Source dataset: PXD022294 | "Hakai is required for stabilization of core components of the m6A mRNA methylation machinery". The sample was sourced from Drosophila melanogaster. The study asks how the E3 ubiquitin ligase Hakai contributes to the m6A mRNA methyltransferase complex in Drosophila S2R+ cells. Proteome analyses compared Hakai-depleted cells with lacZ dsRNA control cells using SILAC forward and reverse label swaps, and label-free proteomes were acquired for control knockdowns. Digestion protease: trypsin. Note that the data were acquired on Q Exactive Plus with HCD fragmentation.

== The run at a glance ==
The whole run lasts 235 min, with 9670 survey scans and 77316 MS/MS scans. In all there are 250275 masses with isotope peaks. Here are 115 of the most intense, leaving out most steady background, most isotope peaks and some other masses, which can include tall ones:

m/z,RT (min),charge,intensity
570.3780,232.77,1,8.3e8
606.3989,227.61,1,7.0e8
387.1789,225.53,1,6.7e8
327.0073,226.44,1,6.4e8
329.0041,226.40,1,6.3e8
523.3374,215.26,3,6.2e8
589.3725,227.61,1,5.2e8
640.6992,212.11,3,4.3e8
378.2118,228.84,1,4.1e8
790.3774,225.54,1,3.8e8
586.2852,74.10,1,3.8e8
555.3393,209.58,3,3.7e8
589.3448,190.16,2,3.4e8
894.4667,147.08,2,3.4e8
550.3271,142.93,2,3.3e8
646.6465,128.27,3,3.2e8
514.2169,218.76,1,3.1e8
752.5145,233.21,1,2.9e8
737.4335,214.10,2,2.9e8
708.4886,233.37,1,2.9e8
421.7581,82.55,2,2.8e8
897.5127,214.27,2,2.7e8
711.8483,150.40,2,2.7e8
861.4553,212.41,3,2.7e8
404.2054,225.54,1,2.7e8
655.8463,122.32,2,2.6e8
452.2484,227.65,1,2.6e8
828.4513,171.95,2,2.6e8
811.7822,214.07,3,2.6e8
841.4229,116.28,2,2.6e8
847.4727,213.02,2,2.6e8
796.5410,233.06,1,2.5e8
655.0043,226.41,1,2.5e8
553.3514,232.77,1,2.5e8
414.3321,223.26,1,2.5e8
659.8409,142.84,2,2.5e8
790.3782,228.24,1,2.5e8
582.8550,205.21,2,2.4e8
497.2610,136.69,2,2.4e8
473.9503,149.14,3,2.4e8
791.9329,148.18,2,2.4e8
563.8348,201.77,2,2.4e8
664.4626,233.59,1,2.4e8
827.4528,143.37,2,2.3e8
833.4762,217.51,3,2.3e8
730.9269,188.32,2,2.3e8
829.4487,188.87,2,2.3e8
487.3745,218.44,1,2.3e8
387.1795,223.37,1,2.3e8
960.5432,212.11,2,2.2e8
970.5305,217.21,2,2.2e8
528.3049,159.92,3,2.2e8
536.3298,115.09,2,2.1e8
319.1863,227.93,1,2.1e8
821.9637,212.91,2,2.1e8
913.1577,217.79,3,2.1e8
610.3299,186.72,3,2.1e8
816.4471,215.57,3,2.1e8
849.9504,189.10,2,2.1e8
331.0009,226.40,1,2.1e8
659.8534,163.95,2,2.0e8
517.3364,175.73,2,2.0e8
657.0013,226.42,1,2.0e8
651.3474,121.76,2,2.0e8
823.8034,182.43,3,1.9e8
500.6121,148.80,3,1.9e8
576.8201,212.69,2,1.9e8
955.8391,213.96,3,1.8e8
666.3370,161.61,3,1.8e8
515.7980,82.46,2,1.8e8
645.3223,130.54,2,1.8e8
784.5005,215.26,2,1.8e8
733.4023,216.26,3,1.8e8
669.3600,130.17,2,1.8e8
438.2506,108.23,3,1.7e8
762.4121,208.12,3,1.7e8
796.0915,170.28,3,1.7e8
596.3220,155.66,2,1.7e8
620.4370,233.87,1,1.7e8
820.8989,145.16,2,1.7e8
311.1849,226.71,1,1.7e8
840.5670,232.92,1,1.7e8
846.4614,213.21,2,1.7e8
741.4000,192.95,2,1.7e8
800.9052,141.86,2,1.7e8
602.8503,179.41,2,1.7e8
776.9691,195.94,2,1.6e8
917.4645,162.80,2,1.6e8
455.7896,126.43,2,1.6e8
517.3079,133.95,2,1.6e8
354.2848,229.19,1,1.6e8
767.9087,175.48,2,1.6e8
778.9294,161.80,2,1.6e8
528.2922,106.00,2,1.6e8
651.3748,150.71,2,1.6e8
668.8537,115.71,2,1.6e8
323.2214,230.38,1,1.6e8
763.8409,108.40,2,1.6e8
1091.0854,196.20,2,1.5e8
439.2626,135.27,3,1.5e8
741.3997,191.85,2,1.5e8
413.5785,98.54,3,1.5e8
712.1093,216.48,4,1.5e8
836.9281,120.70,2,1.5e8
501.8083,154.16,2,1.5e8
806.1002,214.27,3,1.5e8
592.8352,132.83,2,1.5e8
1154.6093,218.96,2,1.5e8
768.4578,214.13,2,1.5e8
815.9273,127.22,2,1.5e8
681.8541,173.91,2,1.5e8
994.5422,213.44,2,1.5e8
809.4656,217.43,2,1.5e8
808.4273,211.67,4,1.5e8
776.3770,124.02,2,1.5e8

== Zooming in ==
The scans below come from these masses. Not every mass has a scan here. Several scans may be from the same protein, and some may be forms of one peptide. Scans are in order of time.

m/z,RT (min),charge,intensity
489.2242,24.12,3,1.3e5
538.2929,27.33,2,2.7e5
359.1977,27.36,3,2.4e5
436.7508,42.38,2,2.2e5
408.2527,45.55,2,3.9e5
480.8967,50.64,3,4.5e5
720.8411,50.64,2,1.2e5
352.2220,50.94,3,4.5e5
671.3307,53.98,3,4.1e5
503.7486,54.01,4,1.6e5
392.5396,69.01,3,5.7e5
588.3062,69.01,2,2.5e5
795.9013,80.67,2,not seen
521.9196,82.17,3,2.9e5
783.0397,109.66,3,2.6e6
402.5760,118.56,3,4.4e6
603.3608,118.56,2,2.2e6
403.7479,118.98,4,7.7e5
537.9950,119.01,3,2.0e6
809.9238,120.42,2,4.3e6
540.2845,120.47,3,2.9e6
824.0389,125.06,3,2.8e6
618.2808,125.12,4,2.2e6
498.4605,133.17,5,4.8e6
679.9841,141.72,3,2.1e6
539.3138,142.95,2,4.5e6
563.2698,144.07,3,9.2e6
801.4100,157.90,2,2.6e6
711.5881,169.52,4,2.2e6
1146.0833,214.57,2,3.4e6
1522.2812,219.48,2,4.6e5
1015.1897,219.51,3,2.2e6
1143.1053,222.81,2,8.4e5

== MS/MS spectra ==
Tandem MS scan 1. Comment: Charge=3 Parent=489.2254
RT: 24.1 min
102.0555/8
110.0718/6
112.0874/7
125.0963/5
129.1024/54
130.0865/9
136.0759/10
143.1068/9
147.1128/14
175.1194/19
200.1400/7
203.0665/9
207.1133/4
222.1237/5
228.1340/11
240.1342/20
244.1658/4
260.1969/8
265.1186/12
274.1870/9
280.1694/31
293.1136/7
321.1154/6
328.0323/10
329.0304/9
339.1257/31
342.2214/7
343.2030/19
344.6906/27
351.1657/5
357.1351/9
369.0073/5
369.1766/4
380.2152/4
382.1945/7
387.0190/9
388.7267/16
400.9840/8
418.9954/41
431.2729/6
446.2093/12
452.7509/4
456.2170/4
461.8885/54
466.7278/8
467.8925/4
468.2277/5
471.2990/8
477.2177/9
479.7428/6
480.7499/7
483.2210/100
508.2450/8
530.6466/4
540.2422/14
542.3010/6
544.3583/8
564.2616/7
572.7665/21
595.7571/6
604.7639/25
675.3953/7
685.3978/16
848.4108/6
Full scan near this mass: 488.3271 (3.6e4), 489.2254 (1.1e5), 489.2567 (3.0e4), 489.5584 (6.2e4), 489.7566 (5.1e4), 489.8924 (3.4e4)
Fragment annotation:
175.1194	y1 +R
280.1694	y4(2+) +LRD
344.6906	y5(2+) +E
466.7278	y7(2+) +ED
540.2422	y8(2+) +M(ox)
604.7639	y9(2+) +E
446.2093	y10(3+) +K
542.3010	y4-NH3
508.2450	y8-CH4SO(2+)
572.7665	y9-CH4SO(2+)
595.7571	y9-H2O(2+)
240.1342	b2-H2O
369.1766	b3-H2O
102.0555	a1
467.8925	precursor-CH4SO(3+)
483.2210	precursor-H2O(3+)
112.0874	imm. R-NH3
468.2277	precursor-CH4SO(3+) M+1
Likeliest peptide: EKEM(ox)EDELRDR
Estimated confidence: secure
Runners-up: -
From: BcDNA.LD23634 (BcDNA.LD23634, Q9V3Y5)

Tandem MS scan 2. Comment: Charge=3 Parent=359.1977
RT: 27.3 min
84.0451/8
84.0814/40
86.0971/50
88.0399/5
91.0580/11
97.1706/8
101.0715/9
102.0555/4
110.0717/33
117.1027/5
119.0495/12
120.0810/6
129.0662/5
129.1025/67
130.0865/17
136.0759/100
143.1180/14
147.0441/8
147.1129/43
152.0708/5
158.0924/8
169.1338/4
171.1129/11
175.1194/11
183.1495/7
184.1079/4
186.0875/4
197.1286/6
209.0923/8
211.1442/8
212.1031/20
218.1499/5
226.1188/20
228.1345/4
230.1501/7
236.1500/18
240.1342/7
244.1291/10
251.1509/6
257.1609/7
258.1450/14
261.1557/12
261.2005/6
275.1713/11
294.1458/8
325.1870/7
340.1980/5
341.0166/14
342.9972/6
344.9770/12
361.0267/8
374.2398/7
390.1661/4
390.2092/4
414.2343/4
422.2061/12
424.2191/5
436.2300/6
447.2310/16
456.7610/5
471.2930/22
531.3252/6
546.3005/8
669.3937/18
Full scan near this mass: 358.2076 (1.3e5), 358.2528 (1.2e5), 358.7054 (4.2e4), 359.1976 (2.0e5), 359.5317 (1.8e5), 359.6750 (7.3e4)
Fragment annotation:
147.1129	y1 +K
275.1713	y2 +Q
374.2398	y3 +V
471.2930	y4 +P
236.1500	y4(2+)
669.3937	y6 +PT
456.7610	y8(2+) +DK
129.1025	y1-H2O
130.0865	y1-NH3
257.1609	y2-H2O
258.1450	y2-NH3
390.1661	b3-NH3
294.1458	b5-H2O(2+)
325.1870	internal PVQ
84.0451	imm. Q-NH3
84.0814	imm. K-NH3
88.0399	imm. D
101.0715	imm. Q
136.0759	imm. Y
Likeliest peptide: YDKPTPVQK
Estimated confidence: secure
Runners-up: -
From: ATP-dependent RNA helicase bel (bel, Q9VHP0)

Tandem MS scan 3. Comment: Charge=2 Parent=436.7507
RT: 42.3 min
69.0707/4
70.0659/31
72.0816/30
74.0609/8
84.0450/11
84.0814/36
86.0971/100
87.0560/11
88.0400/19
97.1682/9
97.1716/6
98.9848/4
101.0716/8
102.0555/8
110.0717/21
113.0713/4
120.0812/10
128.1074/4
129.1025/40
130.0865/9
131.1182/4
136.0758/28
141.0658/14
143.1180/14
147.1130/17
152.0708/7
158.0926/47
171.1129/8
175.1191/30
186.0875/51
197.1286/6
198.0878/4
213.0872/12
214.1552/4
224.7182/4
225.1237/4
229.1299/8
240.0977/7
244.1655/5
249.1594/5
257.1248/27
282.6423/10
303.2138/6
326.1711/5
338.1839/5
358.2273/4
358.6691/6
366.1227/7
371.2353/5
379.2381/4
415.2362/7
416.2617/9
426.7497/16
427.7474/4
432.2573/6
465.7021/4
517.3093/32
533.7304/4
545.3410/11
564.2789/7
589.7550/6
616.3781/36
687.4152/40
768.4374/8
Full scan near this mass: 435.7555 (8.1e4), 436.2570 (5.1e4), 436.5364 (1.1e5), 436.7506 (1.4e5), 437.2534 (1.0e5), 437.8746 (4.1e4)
Fragment annotation:
175.1191	y1 +R
416.2617	y3 +IQ
517.3093	y4 +T
616.3781	y5 +V
687.4152	y6 +A
186.0875	b2 +NA
257.1248	b3 +A
240.0977	b3-NH3
338.1839	b4-H2O
87.0560	a1
158.0926	a2
229.1299	a3
427.7474	precursor-H2O(2+)
143.1180	internal AV-CO
171.1129	internal AV
72.0816	imm. V
74.0609	imm. T
84.0450	imm. Q-NH3
86.0971	imm. L/I
101.0716	imm. Q
Likeliest peptide: NAAVTIQR
Estimated confidence: secure
Runners-up: -
From: RE02556p (Iqsec, Q5U159)

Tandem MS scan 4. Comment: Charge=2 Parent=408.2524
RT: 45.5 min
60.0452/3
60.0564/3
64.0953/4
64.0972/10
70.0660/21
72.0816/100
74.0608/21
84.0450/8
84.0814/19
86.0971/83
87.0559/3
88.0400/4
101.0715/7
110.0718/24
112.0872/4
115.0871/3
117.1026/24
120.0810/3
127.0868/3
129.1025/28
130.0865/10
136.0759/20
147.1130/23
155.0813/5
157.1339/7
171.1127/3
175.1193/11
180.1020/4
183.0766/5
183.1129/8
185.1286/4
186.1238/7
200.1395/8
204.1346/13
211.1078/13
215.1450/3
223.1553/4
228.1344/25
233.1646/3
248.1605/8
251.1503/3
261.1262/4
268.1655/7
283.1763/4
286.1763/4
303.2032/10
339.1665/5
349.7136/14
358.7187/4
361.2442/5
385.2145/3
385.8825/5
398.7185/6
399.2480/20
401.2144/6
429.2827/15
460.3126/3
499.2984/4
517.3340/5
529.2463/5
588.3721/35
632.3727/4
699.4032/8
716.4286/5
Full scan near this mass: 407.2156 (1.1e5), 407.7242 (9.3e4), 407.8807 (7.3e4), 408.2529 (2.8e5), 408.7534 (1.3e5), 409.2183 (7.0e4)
Fragment annotation:
147.1130	y1 +K
204.1346	y2 +G
303.2032	y3 +V
517.3340	y5 +TI
588.3721	y6 +A
716.4286	y7 +Q
358.7187	y7(2+)
228.1344	b2 +VQ
129.1025	y1-H2O
130.0865	y1-NH3
186.1238	y2-H2O
286.1763	y3-NH3
699.4032	y7-NH3
349.7136	y7-H2O(2+)
211.1078	b2-NH3
200.1395	a2
399.2480	precursor-H2O(2+)
72.0816	imm. V
74.0608	imm. T
84.0450	imm. Q-NH3
84.0814	imm. K-NH3
86.0971	imm. L/I
101.0715	imm. Q
Likeliest peptide: VQATIVGK
Estimated confidence: secure
Runners-up: -
From: RE02556p (Iqsec, Q5U159)

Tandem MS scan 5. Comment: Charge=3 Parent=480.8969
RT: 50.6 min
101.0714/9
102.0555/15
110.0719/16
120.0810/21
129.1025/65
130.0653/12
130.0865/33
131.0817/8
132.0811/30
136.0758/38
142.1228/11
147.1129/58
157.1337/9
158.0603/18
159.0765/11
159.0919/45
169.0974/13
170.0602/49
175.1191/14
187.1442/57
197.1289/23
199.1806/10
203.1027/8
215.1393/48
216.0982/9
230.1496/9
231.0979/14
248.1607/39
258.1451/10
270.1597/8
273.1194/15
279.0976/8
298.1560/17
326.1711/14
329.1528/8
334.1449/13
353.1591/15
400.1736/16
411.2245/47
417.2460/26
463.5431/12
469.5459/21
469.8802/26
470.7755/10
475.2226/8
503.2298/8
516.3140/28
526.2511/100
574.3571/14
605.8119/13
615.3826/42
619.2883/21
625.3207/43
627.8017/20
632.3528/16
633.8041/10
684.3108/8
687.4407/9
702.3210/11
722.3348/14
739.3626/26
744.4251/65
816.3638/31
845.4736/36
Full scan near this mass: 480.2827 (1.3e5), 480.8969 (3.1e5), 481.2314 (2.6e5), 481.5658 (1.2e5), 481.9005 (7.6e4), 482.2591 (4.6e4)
Fragment annotation:
147.1129	y1 +K
248.1607	y2 +T
411.2245	y3 +Y
526.2511	y4 +D
625.3207	y5 +V
739.3626	y6 +N
627.8017	y12(2+)
702.3210	b7
816.3638	b8 +N
129.1025	y1-H2O
130.0865	y1-NH3
230.1496	y2-H2O
722.3348	y6-NH3
619.2883	y12-NH3(2+)
298.1560	b2-NH3
684.3108	b7-H2O
400.1736	b8-NH3(2+)
475.2226	precursor-NH3(3+)
102.0555	imm. E
136.0758	imm. Y
159.0919	imm. W
Likeliest peptide: WKEGGGSNVDYTK
Estimated confidence: secure
Runners-up: -
From: ATP-dependent RNA helicase bel (bel, Q9VHP0)

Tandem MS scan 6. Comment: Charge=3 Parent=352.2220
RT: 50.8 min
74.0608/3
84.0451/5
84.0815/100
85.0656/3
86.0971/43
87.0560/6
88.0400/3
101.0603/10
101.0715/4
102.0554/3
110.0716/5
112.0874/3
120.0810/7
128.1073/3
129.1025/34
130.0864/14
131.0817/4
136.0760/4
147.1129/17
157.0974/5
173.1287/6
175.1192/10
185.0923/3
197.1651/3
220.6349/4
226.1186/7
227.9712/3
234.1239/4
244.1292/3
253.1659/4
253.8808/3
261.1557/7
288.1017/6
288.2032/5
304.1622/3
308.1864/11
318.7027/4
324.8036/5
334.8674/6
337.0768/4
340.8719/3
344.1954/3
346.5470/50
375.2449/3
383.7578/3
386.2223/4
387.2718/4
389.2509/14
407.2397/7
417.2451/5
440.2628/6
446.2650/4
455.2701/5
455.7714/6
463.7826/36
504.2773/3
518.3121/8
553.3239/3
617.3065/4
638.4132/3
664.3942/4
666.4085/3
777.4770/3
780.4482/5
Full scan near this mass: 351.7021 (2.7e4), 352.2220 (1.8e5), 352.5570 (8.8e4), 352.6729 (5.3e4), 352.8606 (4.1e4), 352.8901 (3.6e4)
Fragment annotation:
147.1129	y1 +K
74.0608	y1(2+)
261.1557	y2 +N
131.0817	y2(2+)
407.2397	y6(2+)
463.7826	y7(2+) +I
129.1025	y1-H2O
130.0864	y1-NH3
244.1292	y2-NH3
455.2701	y7-NH3(2+)
664.3942	b5-NH3
777.4770	b6-NH3
446.2650	b7-NH3(2+)
346.5470	precursor-NH3(3+)
553.3239	internal IRPW
84.0815	imm. K-NH3
86.0971	imm. L/I
87.0560	imm. N
112.0874	imm. R-NH3
455.7714	y7-NH3(2+) M+1
Likeliest peptide: KIRPWINK
Estimated confidence: uncertain
Runners-up: -
From: BcDNA.LD23634 (BcDNA.LD23634, Q9V3Y5), if the peptide is right

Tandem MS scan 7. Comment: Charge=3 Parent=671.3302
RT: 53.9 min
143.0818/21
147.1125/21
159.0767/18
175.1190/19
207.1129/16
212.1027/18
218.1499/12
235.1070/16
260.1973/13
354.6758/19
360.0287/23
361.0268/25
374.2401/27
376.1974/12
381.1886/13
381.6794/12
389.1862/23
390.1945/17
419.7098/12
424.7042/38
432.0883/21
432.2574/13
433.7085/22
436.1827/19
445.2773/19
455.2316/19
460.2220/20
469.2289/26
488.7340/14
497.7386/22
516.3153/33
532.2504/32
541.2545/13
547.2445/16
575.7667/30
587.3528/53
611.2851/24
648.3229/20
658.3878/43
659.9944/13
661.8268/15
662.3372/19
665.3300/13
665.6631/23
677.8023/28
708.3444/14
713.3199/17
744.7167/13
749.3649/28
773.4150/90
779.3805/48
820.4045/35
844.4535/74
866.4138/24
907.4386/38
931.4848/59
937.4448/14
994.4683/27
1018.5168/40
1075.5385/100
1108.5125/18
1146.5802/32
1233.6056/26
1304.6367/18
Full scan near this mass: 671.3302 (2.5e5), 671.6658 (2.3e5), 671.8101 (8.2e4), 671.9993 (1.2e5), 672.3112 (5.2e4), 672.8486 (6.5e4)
Fragment annotation:
147.1125	y1 +K
260.1973	y2 +I
374.2401	y3 +N
445.2773	y4 +A
516.3153	y5 +A
587.3528	y6 +A
658.3878	y7 +A
773.4150	y8 +D
844.4535	y9 +A
931.4848	y10 +S
1018.5168	y11 +S
1075.5385	y12 +G
1146.5802	y13 +A
1233.6056	y14 +S
1304.6367	y15 +A
708.3444	b7
354.6758	b7(2+)
779.3805	b8 +A
390.1945	b8(2+)
866.4138	b9 +S
433.7085	b9(2+)
937.4448	b10 +A
469.2289	b10(2+)
994.4683	b11 +G
497.7386	b11(2+)
541.2545	b12(2+) +S
677.8023	b15(2+) +SAD
713.3199	b16(2+) +A
381.1886	b8-H2O(2+)
381.6794	b8-NH3(2+)
424.7042	b9-H2O(2+)
460.2220	b10-H2O(2+)
488.7340	b11-H2O(2+)
532.2504	b12-H2O(2+)
575.7667	b13-H2O(2+)
611.2851	b14-H2O(2+)
665.3300	precursor-H2O(3+)
665.6631	precursor-NH3(3+)
143.0818	internal AA
159.0767	internal AS
Likeliest peptide: HGKNEAAASAGSSADAAAANIK
Estimated confidence: secure
Runners-up: -
From: BcDNA.LD23634 (BcDNA.LD23634, Q9V3Y5)
Likely co-fragmented peptide: FSNSSATDDSIAK (2+), giving y2 218.1499, b2 235.1070, b4 436.1827, y6 648.3229, y7 749.3649, y8 820.4045, y9 907.4386, y11 1108.5125

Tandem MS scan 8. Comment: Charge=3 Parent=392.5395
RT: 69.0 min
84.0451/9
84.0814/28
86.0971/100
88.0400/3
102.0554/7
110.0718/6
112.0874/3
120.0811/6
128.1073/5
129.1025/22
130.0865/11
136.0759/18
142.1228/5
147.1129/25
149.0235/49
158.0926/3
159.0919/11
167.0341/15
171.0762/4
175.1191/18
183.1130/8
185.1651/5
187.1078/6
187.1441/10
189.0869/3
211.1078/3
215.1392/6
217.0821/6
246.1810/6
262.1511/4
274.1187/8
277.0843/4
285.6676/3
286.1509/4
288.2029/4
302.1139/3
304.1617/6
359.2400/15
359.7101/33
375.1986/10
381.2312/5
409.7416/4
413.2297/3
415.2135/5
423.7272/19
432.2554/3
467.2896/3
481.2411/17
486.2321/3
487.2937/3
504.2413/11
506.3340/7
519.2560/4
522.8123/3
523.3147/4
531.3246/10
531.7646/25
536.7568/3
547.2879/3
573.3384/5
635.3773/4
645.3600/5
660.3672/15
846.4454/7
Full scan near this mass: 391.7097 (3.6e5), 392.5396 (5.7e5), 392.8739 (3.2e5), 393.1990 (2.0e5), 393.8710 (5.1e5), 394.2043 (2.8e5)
Fragment annotation:
147.1129	y1 +K
432.2554	y3 +RE
531.3246	y4 +V
660.3672	y5 +E
846.4454	y6 +W
423.7272	y6(2+)
481.2411	y7(2+) +D
531.7646	y8(2+) +T
215.1392	b2 +LT
129.1025	y1-H2O
130.0865	y1-NH3
415.2135	y6-NH3(2+)
187.1441	a2
84.0451	imm. E-H2O
84.0814	imm. K-NH3
86.0971	imm. L/I
88.0400	imm. D
102.0554	imm. E
112.0874	imm. R-NH3
159.0919	imm. W
Likeliest peptide: LTDWEVREK
Estimated confidence: secure
Runners-up: -
From: BcDNA.LD23634 (BcDNA.LD23634, Q9V3Y5)

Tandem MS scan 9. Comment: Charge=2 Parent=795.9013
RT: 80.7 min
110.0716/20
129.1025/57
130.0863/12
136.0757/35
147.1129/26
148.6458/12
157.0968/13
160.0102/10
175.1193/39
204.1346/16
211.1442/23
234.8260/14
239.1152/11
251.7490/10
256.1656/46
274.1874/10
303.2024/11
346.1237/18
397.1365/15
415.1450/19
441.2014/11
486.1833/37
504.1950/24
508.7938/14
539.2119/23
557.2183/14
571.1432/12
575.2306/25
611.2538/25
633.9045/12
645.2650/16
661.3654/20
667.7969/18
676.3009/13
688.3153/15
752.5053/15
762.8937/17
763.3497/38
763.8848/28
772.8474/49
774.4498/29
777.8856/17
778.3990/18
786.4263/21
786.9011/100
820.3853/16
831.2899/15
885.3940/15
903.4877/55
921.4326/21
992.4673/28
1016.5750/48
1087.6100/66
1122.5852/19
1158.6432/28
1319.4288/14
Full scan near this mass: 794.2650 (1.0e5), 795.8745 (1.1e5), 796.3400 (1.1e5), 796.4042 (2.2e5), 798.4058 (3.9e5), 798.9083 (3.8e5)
Fragment annotation:
175.1193	y1 +R
661.3654	y5
774.4498	y6 +I
903.4877	y7 +E
1016.5750	y8 +I
508.7938	y8(2+)
1087.6100	y9 +A
1158.6432	y10 +A
346.1237	b3 +(ac)-ESS
504.1950	b5 +SA
575.2306	b6 +A
688.3153	b7 +I
415.1450	b4-H2O
486.1833	b5-H2O
557.2183	b6-H2O
786.9011	precursor-H2O(2+)
256.1656	internal AAI
Likeliest peptide: (ac)-ESSSAAIEITQKER
Estimated confidence: favoured
Runners-up: -
From: BcDNA.LD23634 (BcDNA.LD23634, Q9V3Y5), if the peptide is right

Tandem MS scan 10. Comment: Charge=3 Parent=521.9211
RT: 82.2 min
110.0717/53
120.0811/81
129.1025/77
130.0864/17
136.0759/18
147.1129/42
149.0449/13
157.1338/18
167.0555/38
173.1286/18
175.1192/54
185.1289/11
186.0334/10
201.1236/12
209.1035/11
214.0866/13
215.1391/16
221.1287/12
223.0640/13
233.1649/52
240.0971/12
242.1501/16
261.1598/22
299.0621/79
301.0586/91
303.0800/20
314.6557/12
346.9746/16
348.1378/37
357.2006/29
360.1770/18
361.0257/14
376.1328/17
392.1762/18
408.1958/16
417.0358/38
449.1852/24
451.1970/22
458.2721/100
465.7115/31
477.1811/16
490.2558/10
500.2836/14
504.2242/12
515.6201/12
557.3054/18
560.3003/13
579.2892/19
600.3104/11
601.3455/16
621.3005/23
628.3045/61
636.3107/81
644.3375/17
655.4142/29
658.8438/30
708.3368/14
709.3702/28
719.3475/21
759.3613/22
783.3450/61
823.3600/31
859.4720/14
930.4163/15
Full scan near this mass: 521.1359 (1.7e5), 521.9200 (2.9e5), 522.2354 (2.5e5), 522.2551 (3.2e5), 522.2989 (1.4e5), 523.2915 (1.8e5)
Fragment annotation:
175.1192	y1 +R
451.1970	y3 +M(ox)E
621.3005	y5 +GL
708.3368	y6 +S
823.3600	y7 +D
628.3045	b5
314.6557	b5(2+)
500.2836	y4-CH4SO
557.3054	y5-CH4SO
644.3375	y6-CH4SO
759.3613	y7-CH4SO
201.1236	a2
600.3104	a5
Likeliest peptide: LDRNEIDSGLM(ox)ER
Estimated confidence: probable
Runners-up: -
From: BcDNA.LD23634 (BcDNA.LD23634, Q9V3Y5)
Likely co-fragmented peptide: IFM(ox)GPYSGR (2+), giving b2 261.1598, b3 408.1958, y5 579.2892, y6 636.3107, y7 783.3450, y8 930.4163

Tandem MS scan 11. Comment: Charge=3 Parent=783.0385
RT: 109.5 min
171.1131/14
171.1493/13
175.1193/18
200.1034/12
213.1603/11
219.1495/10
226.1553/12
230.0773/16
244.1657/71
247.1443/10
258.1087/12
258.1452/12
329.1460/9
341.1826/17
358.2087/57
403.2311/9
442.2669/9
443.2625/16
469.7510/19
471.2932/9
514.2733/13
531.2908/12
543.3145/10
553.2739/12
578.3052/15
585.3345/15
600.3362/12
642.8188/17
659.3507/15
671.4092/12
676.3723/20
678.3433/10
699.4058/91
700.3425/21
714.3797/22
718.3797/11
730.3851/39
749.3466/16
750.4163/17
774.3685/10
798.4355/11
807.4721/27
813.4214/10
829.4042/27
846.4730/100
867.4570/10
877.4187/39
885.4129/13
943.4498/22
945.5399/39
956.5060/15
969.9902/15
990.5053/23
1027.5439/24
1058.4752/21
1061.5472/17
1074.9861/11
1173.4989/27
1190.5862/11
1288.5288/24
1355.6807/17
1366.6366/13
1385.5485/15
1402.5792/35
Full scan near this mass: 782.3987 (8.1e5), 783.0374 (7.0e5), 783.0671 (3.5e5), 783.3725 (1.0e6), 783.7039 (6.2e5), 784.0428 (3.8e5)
Fragment annotation:
244.1657	y2 +PK
358.2087	y3 +N
471.2932	y4 +I
585.3345	y5 +N
714.3797	y6 +E
829.4042	y7 +D
943.4498	y8 +N
1058.4752	y9 +D
1173.4989	y10 +D
1288.5288	y11 +D
1402.5792	y12 +N
442.2669	b4
543.3145	b5 +T
600.3362	b6 +G
699.4058	b7 +V
846.4730	b8 +F
945.5399	b9 +V
226.1553	y2-H2O
341.1826	y3-NH3
1385.5485	y12-NH3
671.4092	a7
219.1495	internal VF-CO
230.0773	internal ND
247.1443	internal VF
258.1452	internal TGV
329.1460	internal VND
403.2311	internal GVFV
Likeliest peptide: KIEATGVFVNDDDNDENINPK
Estimated confidence: secure
Runners-up: -
From: BcDNA.LD23634 (BcDNA.LD23634, Q9V3Y5)

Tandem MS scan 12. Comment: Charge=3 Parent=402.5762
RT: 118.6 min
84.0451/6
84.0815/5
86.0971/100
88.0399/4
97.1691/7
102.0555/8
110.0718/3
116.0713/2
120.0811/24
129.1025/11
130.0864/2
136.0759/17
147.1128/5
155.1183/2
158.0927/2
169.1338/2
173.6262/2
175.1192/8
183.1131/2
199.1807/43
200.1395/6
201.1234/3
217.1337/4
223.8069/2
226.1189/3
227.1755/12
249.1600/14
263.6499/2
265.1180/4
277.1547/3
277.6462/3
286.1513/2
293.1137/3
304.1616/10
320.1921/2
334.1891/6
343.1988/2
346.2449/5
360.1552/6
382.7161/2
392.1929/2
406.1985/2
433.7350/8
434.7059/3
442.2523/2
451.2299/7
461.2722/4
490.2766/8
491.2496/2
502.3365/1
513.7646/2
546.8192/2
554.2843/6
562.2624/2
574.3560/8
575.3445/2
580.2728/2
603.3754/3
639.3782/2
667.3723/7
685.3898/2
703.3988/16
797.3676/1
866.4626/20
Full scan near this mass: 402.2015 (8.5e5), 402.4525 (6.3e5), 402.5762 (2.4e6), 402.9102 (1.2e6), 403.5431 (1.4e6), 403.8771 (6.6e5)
Fragment annotation:
147.1128	y1 +K
346.2449	y3 +AK
173.6262	y3(2+)
461.2722	y4 +D
574.3560	y5 +L
703.3988	y6 +E
866.4626	y7 +Y
433.7350	y7(2+)
490.2766	y8(2+) +I
546.8192	y9(2+) +L
227.1755	b2 +LL
129.1025	y1-H2O
130.0864	y1-NH3
685.3898	y6-H2O
343.1988	y6-H2O(2+)
199.1807	a2
200.1395	internal AK
249.1600	internal IY-CO
265.1180	internal YE-CO
277.1547	internal IY
293.1137	internal YE
406.1985	internal IYE
84.0451	imm. E-H2O
84.0815	imm. K-NH3
86.0971	imm. L/I
88.0399	imm. D
102.0555	imm. E
136.0759	imm. Y
Likeliest peptide: LLIYELDAKK
Estimated confidence: secure
Runners-up: -
From: BcDNA.LD23634 (BcDNA.LD23634, Q9V3Y5)

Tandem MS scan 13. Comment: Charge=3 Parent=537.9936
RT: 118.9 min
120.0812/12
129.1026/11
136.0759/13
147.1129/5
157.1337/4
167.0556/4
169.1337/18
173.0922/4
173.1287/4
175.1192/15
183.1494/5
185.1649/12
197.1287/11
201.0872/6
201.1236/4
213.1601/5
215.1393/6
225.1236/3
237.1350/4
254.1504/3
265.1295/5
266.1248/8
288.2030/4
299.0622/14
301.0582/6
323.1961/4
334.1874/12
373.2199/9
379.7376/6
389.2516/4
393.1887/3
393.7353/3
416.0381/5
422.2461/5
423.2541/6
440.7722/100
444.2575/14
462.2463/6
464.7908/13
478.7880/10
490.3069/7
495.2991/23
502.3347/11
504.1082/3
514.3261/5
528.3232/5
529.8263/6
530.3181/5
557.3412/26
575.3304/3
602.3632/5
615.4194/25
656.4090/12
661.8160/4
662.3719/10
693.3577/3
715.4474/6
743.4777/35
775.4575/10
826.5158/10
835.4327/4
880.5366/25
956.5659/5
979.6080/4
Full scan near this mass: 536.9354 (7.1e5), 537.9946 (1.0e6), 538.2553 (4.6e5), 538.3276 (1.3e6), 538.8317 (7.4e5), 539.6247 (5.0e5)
Fragment annotation:
175.1192	y1 +R
373.2199	y3 +PT
444.2575	y4 +A
557.3412	y5 +L
656.4090	y6 +V
826.5158	y8 +GL
393.7353	b6(2+)
422.2461	b7(2+) +G
956.5659	b8 +L
478.7880	b8(2+)
528.3232	b9(2+) +V
136.0759	imm. Y
Likeliest peptide: RKQYPLGLVLAPTR
Estimated confidence: secure
Runners-up: -
From: ATP-dependent RNA helicase bel (bel, Q9VHP0)

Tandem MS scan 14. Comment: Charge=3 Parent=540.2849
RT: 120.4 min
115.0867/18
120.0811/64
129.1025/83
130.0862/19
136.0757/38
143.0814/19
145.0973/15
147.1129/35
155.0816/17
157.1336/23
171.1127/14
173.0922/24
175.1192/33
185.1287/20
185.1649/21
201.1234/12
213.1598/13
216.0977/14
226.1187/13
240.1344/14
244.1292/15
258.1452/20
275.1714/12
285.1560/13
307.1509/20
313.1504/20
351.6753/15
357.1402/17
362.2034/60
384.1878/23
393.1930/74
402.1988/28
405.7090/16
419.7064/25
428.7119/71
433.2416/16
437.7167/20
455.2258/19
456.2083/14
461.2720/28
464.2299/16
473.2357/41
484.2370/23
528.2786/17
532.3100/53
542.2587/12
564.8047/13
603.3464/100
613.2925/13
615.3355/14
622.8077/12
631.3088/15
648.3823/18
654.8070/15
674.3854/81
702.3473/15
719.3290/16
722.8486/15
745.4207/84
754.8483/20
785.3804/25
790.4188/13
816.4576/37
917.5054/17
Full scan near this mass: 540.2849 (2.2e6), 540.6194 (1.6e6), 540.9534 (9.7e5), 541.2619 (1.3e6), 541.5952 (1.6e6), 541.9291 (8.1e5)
Fragment annotation:
147.1129	y1 +K
275.1714	y2 +Q
362.2034	y3 +S
461.2720	y4 +V
532.3100	y5 +A
603.3464	y6 +A
674.3854	y7 +A
745.4207	y8 +A
816.4576	y9 +A
917.5054	y10 +T
216.0977	b2 +QS
473.2357	b5 +SAV
631.3088	b7 +SA
702.3473	b8 +A
129.1025	y1-H2O
130.0862	y1-NH3
258.1452	y2-NH3
173.0922	y3-NH3(2+)
564.8047	y13-H2O(2+)
357.1402	b4-NH3
455.2258	b5-H2O
456.2083	b5-NH3
542.2587	b6-H2O
613.2925	b7-H2O
785.3804	b9-H2O
115.0867	internal AA-CO
143.0814	internal AA
171.1127	internal AV
226.1187	internal AAT-H2O
244.1292	internal AAT
285.1560	internal AAAA
Likeliest peptide: QSSAVSAATAAAAAVSQK
Estimated confidence: secure
Runners-up: -
From: BcDNA.LD23634 (BcDNA.LD23634, Q9V3Y5)

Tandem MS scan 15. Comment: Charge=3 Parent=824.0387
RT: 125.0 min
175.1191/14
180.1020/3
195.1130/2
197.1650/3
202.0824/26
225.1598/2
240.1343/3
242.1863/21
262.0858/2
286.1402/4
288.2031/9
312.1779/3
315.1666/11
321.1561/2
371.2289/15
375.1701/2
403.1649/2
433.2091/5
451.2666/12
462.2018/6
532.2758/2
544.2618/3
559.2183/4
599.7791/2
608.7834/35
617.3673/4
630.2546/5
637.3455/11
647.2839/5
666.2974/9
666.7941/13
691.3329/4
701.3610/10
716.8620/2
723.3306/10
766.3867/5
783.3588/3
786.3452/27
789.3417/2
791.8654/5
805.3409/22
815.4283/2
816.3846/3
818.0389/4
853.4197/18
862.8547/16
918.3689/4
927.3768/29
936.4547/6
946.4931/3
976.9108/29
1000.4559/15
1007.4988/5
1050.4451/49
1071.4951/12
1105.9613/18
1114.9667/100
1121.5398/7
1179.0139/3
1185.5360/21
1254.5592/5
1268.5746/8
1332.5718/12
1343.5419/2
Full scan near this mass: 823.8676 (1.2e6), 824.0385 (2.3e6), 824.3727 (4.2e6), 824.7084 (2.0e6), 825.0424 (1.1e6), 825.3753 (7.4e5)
Fragment annotation:
175.1191	y1 +R
701.3610	y5
816.3846	y6 +D
544.2618	y8(2+) +RD
608.7834	y9(2+) +E
666.2974	y10(2+) +D
805.3409	y12(2+) +YD
862.8547	y13(2+) +D
927.3768	y14(2+) +E
976.9108	y15(2+) +V
1050.4451	y16(2+) +F
1114.9667	y17(2+) +E
1179.0139	y18(2+) +K
786.3452	y18(3+)
242.1863	b2 +LK
371.2289	b3 +E
617.3673	b5 +FV
1254.5592	b10
321.1561	y2-NH3
599.7791	y9-H2O(2+)
918.3689	y14-H2O(2+)
1105.9613	y17-H2O(2+)
225.1598	b2-NH3
818.0389	precursor-H2O(3+)
666.7941	y10(2+) M+1
Likeliest peptide: LKEFVEDYDDERDDSLYYR
Estimated confidence: secure
Runners-up: -
From: BcDNA.LD23634 (BcDNA.LD23634, Q9V3Y5)

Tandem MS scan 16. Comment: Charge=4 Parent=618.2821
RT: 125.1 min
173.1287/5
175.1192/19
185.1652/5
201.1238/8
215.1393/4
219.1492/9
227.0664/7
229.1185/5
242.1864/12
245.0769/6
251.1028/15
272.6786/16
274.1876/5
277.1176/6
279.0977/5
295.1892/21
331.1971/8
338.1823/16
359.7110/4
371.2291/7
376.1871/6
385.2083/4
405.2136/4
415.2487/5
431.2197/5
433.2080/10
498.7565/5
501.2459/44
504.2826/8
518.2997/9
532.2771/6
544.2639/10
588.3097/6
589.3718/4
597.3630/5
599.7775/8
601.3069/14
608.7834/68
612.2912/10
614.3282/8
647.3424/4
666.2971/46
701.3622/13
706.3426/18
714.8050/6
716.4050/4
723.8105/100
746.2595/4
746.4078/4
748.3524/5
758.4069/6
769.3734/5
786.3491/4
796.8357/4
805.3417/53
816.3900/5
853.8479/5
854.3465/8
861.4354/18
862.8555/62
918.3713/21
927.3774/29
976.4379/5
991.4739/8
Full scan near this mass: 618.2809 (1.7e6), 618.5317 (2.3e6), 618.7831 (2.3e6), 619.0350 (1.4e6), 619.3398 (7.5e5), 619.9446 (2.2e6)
The same neutral mass as scan 15, at another charge and at about the same time. Recurring here: that scan's y6, y8(2+), y9(2+), y10(2+), y12(2+), y13(2+), y14(2+) and y18(3+).
Fragment annotation:
175.1192	y1 +R
338.1823	y2 +Y
501.2459	y3 +Y
614.3282	y4 +L
701.3622	y5 +S
816.3900	y6 +D
544.2639	y8(2+) +RD
608.7834	y9(2+) +E
666.2971	y10(2+) +D
723.8105	y11(2+) +D
805.3417	y12(2+) +Y
862.8555	y13(2+) +D
927.3774	y14(2+) +E
786.3491	y18(3+)
242.1864	b2 +LK
371.2291	b3 +E
518.2997	b4 +F
746.4078	b6 +VE
861.4354	b7 +D
431.2197	b7(2+)
599.7775	y9-H2O(2+)
714.8050	y11-H2O(2+)
796.8357	y12-NH3(2+)
853.8479	y13-H2O(2+)
854.3465	y13-NH3(2+)
918.3713	y14-H2O(2+)
976.4379	b16-H2O(2+)
173.1287	internal SL-CO
201.1238	internal SL
227.0664	internal ED-H2O
229.1185	internal VE
245.0769	internal ED
251.1028	internal DY-CO
277.1176	internal EF
279.0977	internal DY
376.1871	internal EFV
405.2136	internal KEF
504.2826	internal KEFV
Likeliest peptide: LKEFVEDYDDERDDSLYYR
Estimated confidence: secure
Runners-up: -
From: BcDNA.LD23634 (BcDNA.LD23634, Q9V3Y5)

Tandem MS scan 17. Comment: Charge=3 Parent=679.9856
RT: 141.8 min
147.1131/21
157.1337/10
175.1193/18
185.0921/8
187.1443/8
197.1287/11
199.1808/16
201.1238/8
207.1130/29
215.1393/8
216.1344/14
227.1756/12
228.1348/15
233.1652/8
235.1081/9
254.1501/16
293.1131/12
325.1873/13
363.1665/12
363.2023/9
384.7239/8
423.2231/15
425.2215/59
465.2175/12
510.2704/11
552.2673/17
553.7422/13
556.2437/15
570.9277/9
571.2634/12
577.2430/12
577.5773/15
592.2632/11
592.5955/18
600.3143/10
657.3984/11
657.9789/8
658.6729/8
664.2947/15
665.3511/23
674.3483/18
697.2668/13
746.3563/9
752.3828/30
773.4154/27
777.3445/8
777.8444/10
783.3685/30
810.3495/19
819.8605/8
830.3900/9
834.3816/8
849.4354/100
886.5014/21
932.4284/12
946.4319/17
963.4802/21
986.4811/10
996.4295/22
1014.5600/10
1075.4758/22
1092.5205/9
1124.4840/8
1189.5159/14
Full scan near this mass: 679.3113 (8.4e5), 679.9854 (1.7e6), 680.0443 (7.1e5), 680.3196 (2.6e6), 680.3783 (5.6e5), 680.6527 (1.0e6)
Fragment annotation:
147.1131	y1 +K
423.2231	y3 +FE
552.2673	y4 +E
665.3511	y5 +L
752.3828	y6 +S
849.4354	y7 +P
425.2215	y7(2+)
963.4802	y8 +N
1092.5205	y9 +E
216.1344	b2 +SK
363.2023	b3 +F
510.2704	b4 +F
783.3685	b7 +SGE
946.4319	b8 +Y
1075.4758	b9 +E
1189.5159	b10 +N
185.0921	internal PS
201.1238	internal SL
207.1130	internal FS-CO
235.1081	internal FS
293.1131	internal EY
Likeliest peptide: SKFFSGEYENPSLEFEK
Estimated confidence: secure
Runners-up: -
From: BcDNA.LD23634 (BcDNA.LD23634, Q9V3Y5)

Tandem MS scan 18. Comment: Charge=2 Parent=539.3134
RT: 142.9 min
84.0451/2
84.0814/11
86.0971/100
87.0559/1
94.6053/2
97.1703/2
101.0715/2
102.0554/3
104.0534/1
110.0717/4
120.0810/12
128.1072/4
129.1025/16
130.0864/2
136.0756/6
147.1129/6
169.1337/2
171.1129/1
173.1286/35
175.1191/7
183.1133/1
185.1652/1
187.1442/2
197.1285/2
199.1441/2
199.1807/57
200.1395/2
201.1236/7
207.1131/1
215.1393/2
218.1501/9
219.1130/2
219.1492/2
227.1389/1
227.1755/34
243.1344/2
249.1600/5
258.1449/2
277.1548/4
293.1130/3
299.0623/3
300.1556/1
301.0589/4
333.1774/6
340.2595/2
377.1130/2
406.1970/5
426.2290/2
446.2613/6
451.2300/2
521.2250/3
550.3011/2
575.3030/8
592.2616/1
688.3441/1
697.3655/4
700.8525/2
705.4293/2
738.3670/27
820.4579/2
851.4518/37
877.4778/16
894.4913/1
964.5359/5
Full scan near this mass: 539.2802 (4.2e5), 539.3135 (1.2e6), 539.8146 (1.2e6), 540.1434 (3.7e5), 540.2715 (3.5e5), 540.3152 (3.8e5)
Relative to scan 12, this peptide measures about 128.09 Da lighter. Recurring here: that scan's b2 and y1. Shifted by that mass: scan 12's y3 to 218.1501 (y2 here), y4 to 333.1774 (y3 here), y5 to 446.2613 (y4 here), y6 to 575.3030 (y5 here), y7 to 738.3670 (y6 here).
Fragment annotation:
147.1129	y1 +K
218.1501	y2 +A
333.1774	y3 +D
446.2613	y4 +L
575.3030	y5 +E
738.3670	y6 +Y
851.4518	y7 +I
426.2290	y7(2+)
964.5359	y8 +L
227.1755	b2 +LL
340.2595	b3 +I
129.1025	y1-H2O
130.0864	y1-NH3
200.1395	y2-H2O
201.1236	y2-NH3
199.1807	a2
215.1393	internal EL-CO
243.1344	internal EL
249.1600	internal IY-CO
277.1548	internal IY
293.1130	internal YE
300.1556	internal LDA
406.1970	internal IYE
521.2250	internal YELD
84.0451	imm. E-H2O
84.0814	imm. K-NH3
86.0971	imm. L/I
102.0554	imm. E
136.0756	imm. Y
Likeliest peptide: LLIYELDAK
Estimated confidence: secure
Runners-up: -
From: BcDNA.LD23634 (BcDNA.LD23634, Q9V3Y5)

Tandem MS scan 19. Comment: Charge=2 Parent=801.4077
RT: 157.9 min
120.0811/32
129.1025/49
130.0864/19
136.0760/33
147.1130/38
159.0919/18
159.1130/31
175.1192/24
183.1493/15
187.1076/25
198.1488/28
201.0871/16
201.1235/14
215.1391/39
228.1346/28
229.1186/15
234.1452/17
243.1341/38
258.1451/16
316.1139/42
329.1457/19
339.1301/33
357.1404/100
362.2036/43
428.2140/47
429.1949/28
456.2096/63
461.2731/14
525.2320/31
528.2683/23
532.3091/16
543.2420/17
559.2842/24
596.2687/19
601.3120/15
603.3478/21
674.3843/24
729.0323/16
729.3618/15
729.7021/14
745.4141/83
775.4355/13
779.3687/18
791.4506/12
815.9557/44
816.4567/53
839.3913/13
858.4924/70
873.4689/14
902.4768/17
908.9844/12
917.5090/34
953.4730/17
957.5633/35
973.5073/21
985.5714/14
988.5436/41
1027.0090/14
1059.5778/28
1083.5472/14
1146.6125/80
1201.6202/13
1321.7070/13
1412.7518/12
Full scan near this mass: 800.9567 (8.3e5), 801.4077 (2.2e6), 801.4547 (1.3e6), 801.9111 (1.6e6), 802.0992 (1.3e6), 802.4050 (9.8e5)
Relative to scan 14, the neutral mass is about 17.03 Da lighter. The peaks in common include scan 14's y3, y4, y5, y6, y7, y8, y9 and y10. Moved by the same mass: that scan's b5 to 456.2096.
Fragment annotation:
147.1130	y1 +K
362.2036	y3 +SQ
461.2731	y4 +V
532.3091	y5 +A
603.3478	y6 +A
674.3843	y7 +A
745.4141	y8 +A
816.4567	y9 +A
917.5090	y10 +T
988.5436	y11 +A
1059.5778	y12 +A
1146.6125	y13 +S
357.1404	b4
456.2096	b5 +V
543.2420	b6 +S
129.1025	y1-H2O
130.0864	y1-NH3
258.1451	y2-NH3
339.1301	b4-H2O
525.2320	b6-H2O
596.2687	b7-H2O
839.3913	b10-H2O
329.1457	a4
428.2140	a5
159.1130	internal VS-CO
187.1076	internal VS
Likeliest peptide: (pyro)-QSSAVSAATAAAAAVSQK
Estimated confidence: secure
Runners-up: -
From: BcDNA.LD23634 (BcDNA.LD23634, Q9V3Y5)

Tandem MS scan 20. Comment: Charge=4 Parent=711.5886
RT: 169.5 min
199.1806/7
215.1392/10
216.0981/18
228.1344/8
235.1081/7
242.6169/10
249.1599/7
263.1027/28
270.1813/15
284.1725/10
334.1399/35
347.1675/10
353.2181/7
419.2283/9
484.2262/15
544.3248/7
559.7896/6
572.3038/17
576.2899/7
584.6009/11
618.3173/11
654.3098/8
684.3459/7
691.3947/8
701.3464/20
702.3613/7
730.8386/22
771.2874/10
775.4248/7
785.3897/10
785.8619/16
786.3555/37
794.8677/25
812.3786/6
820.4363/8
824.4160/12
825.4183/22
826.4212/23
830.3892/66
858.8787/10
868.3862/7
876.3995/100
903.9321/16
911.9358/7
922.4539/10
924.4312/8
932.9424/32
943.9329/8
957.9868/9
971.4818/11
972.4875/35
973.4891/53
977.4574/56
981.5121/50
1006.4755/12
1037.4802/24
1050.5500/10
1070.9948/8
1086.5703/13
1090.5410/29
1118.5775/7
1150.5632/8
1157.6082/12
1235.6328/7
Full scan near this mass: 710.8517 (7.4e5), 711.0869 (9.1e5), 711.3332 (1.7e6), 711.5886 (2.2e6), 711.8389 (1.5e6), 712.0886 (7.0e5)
Fragment annotation:
347.1675	y3 +GDR
484.2262	y4 +H
242.6169	y4(2+)
684.3459	y6 +SI
785.3897	y7 +T
981.5121	y9 +PV
1118.5775	y10 +H
559.7896	y10(2+)
730.8386	y12(2+) +C(nem)N
794.8677	y13(2+) +Q
876.3995	y14(2+) +Y
584.6009	y14(3+)
932.9424	y15(2+) +L
1006.4755	y16(2+) +F
1070.9948	y17(2+) +E
572.3038	b6
701.3464	b7 +E
830.3892	b8 +E
977.4574	b9 +F
1090.5410	b10 +L
785.8619	y13-H2O(2+)
786.3555	y13-NH3(2+)
924.4312	y15-NH3(2+)
812.3786	b8-H2O
Likeliest peptide: KGADSLEEFLYQC(nem)NHPVTSIHGDR with an M+2 precursor
Estimated confidence: secure
Runners-up: -
From: ATP-dependent RNA helicase bel (bel, Q9VHP0)

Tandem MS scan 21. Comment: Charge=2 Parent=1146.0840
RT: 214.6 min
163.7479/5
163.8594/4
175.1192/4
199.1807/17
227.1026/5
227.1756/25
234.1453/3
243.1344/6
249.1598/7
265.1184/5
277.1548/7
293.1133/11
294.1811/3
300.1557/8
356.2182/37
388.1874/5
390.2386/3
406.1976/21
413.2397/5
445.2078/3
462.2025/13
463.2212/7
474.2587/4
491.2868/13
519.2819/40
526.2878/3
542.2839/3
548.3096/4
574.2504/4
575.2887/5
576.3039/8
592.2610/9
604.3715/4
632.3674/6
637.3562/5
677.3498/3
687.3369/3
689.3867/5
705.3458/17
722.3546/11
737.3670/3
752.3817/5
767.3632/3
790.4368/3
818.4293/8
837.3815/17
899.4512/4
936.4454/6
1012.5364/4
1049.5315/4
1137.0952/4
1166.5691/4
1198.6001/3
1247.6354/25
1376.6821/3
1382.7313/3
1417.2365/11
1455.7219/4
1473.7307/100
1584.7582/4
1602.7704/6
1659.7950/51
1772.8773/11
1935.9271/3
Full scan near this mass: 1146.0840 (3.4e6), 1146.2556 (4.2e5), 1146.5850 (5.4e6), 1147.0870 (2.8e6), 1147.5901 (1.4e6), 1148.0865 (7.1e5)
Fragment annotation:
234.1453	y2 +SK
462.2025	y3 +C(nem)
575.2887	y4 +I
722.3546	y5 +F
837.3815	y6 +D
936.4454	y7 +V
1049.5315	y8 +L
1247.6354	y10 +PT
1376.6821	y11 +E
1473.7307	y12 +P
737.3670	y12(2+)
1602.7704	y13 +E
1659.7950	y14 +G
1772.8773	y15 +I
1935.9271	y16 +Y
227.1756	b2 +II
356.2182	b3 +E
519.2819	b4 +Y
632.3674	b5 +I
689.3867	b6 +G
818.4293	b7 +E
1455.7219	y12-H2O
1584.7582	y13-H2O
199.1807	a2
491.2868	a4
604.3715	a5
790.4368	a7
227.1026	internal EP
243.1344	internal IE
249.1598	internal YI-CO
265.1184	internal EY-CO
277.1548	internal YI
293.1133	internal EY
300.1557	internal IGE
388.1874	internal IEY-H2O
406.1976	internal IEY
463.2212	internal EYIG
526.2878	internal PTLVD
637.3562	internal PEPTLV
Likeliest peptide: IIEYIGEPEPTLVDFIC(nem)SK
Estimated confidence: secure
Runners-up: -
From: BcDNA.LD23634 (BcDNA.LD23634, Q9V3Y5)

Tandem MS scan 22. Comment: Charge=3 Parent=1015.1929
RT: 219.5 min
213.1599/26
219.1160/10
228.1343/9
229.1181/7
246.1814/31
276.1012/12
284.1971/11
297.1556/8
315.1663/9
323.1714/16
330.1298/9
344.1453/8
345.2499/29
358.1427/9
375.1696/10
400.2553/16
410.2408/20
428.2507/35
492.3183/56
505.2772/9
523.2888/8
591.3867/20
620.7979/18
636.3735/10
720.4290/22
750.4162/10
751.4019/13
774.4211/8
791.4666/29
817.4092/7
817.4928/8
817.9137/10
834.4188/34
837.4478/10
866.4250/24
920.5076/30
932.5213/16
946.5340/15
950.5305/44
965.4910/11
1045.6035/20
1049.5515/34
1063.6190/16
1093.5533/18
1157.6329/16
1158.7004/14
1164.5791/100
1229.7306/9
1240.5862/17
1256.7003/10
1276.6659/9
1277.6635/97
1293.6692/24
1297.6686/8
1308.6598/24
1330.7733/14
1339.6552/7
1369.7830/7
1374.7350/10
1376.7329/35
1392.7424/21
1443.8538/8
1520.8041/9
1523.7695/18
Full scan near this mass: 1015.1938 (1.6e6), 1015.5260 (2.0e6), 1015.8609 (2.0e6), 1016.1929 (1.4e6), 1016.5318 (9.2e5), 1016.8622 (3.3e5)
Fragment annotation:
246.1814	y2 +VK
345.2499	y3 +V
492.3183	y4 +F
591.3867	y5 +V
720.4290	y6 +E
791.4666	y7 +A
920.5076	y8 +E
1049.5515	y9 +E
1164.5791	y10 +D
1277.6635	y11 +L
1376.7329	y12 +V
1523.7695	y13 +M(ox)
1308.6598	y23(2+)
213.1599	b2 +VL
284.1971	b3 +A
428.2507	b5 +GS
750.4162	b8 +PPQ
837.4478	b9 +S
950.5305	b10 +I
1063.6190	b11 +L
1293.6692	b13 +DD
1392.7424	b14 +V
1520.8041	b15 +Q
817.4092	y14-H2O(2+)
1276.6659	y23-CH4SO(2+)
410.2408	b5-H2O
932.5213	b10-H2O
1045.6035	b11-H2O
1374.7350	b14-H2O
400.2553	a5
228.1343	internal VQ
229.1181	internal LD
276.1012	internal QM(ox)
323.1714	internal PPQ
330.1298	internal DDV
344.1453	internal LDD
375.1696	internal VQM(ox)
523.2888	internal PPQSI
636.3735	internal PPQSIL
817.9137	y14-H2O(2+) M+1
Likeliest peptide: VLAGSPPQSILDDVQM(ox)VLDEEAEVFVVK
Estimated confidence: secure
Runners-up: -
From: BcDNA.LD23634 (BcDNA.LD23634, Q9V3Y5)
Likely co-fragmented peptide: SASIDILTAIVEFSPLVVR (2+), giving y7 817.4928, y8 946.5340, y11 1229.7306, y12 1330.7733, y13 1443.8538

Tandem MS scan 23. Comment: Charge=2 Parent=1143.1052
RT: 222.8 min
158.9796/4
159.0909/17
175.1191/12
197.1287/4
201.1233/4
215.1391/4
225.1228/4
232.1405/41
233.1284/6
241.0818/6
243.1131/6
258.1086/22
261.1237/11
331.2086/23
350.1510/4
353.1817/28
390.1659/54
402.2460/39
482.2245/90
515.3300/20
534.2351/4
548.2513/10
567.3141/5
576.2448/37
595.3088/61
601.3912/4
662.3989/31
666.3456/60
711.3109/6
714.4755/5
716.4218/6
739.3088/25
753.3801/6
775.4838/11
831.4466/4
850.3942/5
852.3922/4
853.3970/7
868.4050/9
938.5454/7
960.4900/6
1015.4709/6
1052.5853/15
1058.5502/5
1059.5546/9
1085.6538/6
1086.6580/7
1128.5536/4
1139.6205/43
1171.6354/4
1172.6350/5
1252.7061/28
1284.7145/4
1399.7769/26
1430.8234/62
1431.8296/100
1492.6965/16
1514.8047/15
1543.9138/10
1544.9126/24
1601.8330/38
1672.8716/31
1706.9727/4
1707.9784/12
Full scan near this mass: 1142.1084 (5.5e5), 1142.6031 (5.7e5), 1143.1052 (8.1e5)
Fragment annotation:
175.1191	y1 +R
232.1405	y2 +G
331.2086	y3 +V
402.2460	y4 +A
515.3300	y5 +L
662.3989	y6 +F
775.4838	y7 +I
938.5454	y8 +Y
1052.5853	y9 +N
1139.6205	y10 +S
1252.7061	y11 +L
1399.7769	y12 +F
1514.8047	y13 +D
1601.8330	y14 +S
1672.8716	y15 +A
225.1228	b2-NH3
353.1817	b3-NH3
482.2245	b4-NH3
595.3088	b5-NH3
666.3456	b6-NH3
753.3801	b7-NH3
868.4050	b8-NH3
1015.4709	b9-NH3
1128.5536	b10-NH3
1492.6965	b13-NH3
201.1233	internal LS
258.1086	internal QE
Likeliest peptide: QIQELASDFLSNYIFLAVGR with an M+1 precursor
Estimated confidence: probable
Runners-up: -
From: ATP-dependent RNA helicase bel (bel, Q9VHP0)

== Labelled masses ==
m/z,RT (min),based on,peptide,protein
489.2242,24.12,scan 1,EKEM(ox)EDELRDR,BcDNA.LD23634 (Q9V3Y5)
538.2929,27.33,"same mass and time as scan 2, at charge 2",YDKPTPVQK,bel
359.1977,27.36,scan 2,YDKPTPVQK,bel
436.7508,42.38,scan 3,NAAVTIQR,Iqsec
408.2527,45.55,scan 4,VQATIVGK,Iqsec
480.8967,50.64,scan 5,WKEGGGSNVDYTK,bel
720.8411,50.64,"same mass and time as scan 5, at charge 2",WKEGGGSNVDYTK,bel
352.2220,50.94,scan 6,KIRPWINK (uncertain),"BcDNA.LD23634 (Q9V3Y5), if the peptide is right"
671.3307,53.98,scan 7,HGKNEAAASAGSSADAAAANIK,BcDNA.LD23634 (Q9V3Y5)
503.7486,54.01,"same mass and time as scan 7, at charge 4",HGKNEAAASAGSSADAAAANIK,BcDNA.LD23634 (Q9V3Y5)
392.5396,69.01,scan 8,LTDWEVREK,BcDNA.LD23634 (Q9V3Y5)
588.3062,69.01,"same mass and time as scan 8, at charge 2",LTDWEVREK,BcDNA.LD23634 (Q9V3Y5)
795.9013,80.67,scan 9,(ac)-ESSSAAIEITQKER (uncertain),"BcDNA.LD23634 (Q9V3Y5), if the peptide is right"
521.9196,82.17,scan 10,LDRNEIDSGLM(ox)ER,BcDNA.LD23634 (Q9V3Y5)
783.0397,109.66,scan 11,KIEATGVFVNDDDNDENINPK,BcDNA.LD23634 (Q9V3Y5)
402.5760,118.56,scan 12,LLIYELDAKK,BcDNA.LD23634 (Q9V3Y5)
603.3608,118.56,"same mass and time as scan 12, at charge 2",LLIYELDAKK,BcDNA.LD23634 (Q9V3Y5)
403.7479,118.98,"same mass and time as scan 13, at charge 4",RKQYPLGLVLAPTR,bel
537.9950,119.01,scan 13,RKQYPLGLVLAPTR,bel
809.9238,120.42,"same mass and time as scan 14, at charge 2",QSSAVSAATAAAAAVSQK,BcDNA.LD23634 (Q9V3Y5)
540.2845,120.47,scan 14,QSSAVSAATAAAAAVSQK,BcDNA.LD23634 (Q9V3Y5)
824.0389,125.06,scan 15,LKEFVEDYDDERDDSLYYR,BcDNA.LD23634 (Q9V3Y5)
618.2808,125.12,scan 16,LKEFVEDYDDERDDSLYYR,BcDNA.LD23634 (Q9V3Y5)
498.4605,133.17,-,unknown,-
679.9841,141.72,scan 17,SKFFSGEYENPSLEFEK,BcDNA.LD23634 (Q9V3Y5)
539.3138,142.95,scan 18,LLIYELDAK,BcDNA.LD23634 (Q9V3Y5)
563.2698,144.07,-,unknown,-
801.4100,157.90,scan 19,(pyro)-QSSAVSAATAAAAAVSQK,BcDNA.LD23634 (Q9V3Y5)
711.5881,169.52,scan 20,KGADSLEEFLYQC(nem)NHPVTSIHGDR with an M+2 precursor,bel
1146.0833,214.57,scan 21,IIEYIGEPEPTLVDFIC(nem)SK,BcDNA.LD23634 (Q9V3Y5)
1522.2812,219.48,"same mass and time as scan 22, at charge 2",VLAGSPPQSILDDVQM(ox)VLDEEAEVFVVK,BcDNA.LD23634 (Q9V3Y5)
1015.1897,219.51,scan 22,VLAGSPPQSILDDVQM(ox)VLDEEAEVFVVK,BcDNA.LD23634 (Q9V3Y5)
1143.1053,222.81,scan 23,QIQELASDFLSNYIFLAVGR with an M+1 precursor,bel

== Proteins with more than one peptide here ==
- Scans 1, 7, 8, 10, 11, 12, 14, 15, 16, 17, 18, 19, 21 and 22: 12 peptides of BcDNA.LD23634 (BcDNA.LD23634, Q9V3Y5). These scans cover residues 432-442, 460-468, 495-513, 547-563, 725-745, 792-809, 855-876, 911-923, 933-979 and 983-992 of its 998 residues. Scans 6 and 9 may belong here too.
- Scans 2, 5, 13, 20 and 23: 5 peptides of ATP-dependent RNA helicase bel (bel, Q9VHP0). These scans cover residues 241-253, 315-323, 375-388, 500-519 and 570-593 of its 798 residues.
- Scans 3 and 4: 2 peptides of RE02556p (Iqsec, Q5U159). These scans cover residues 338-345 and 967-974 of its 1325 residues.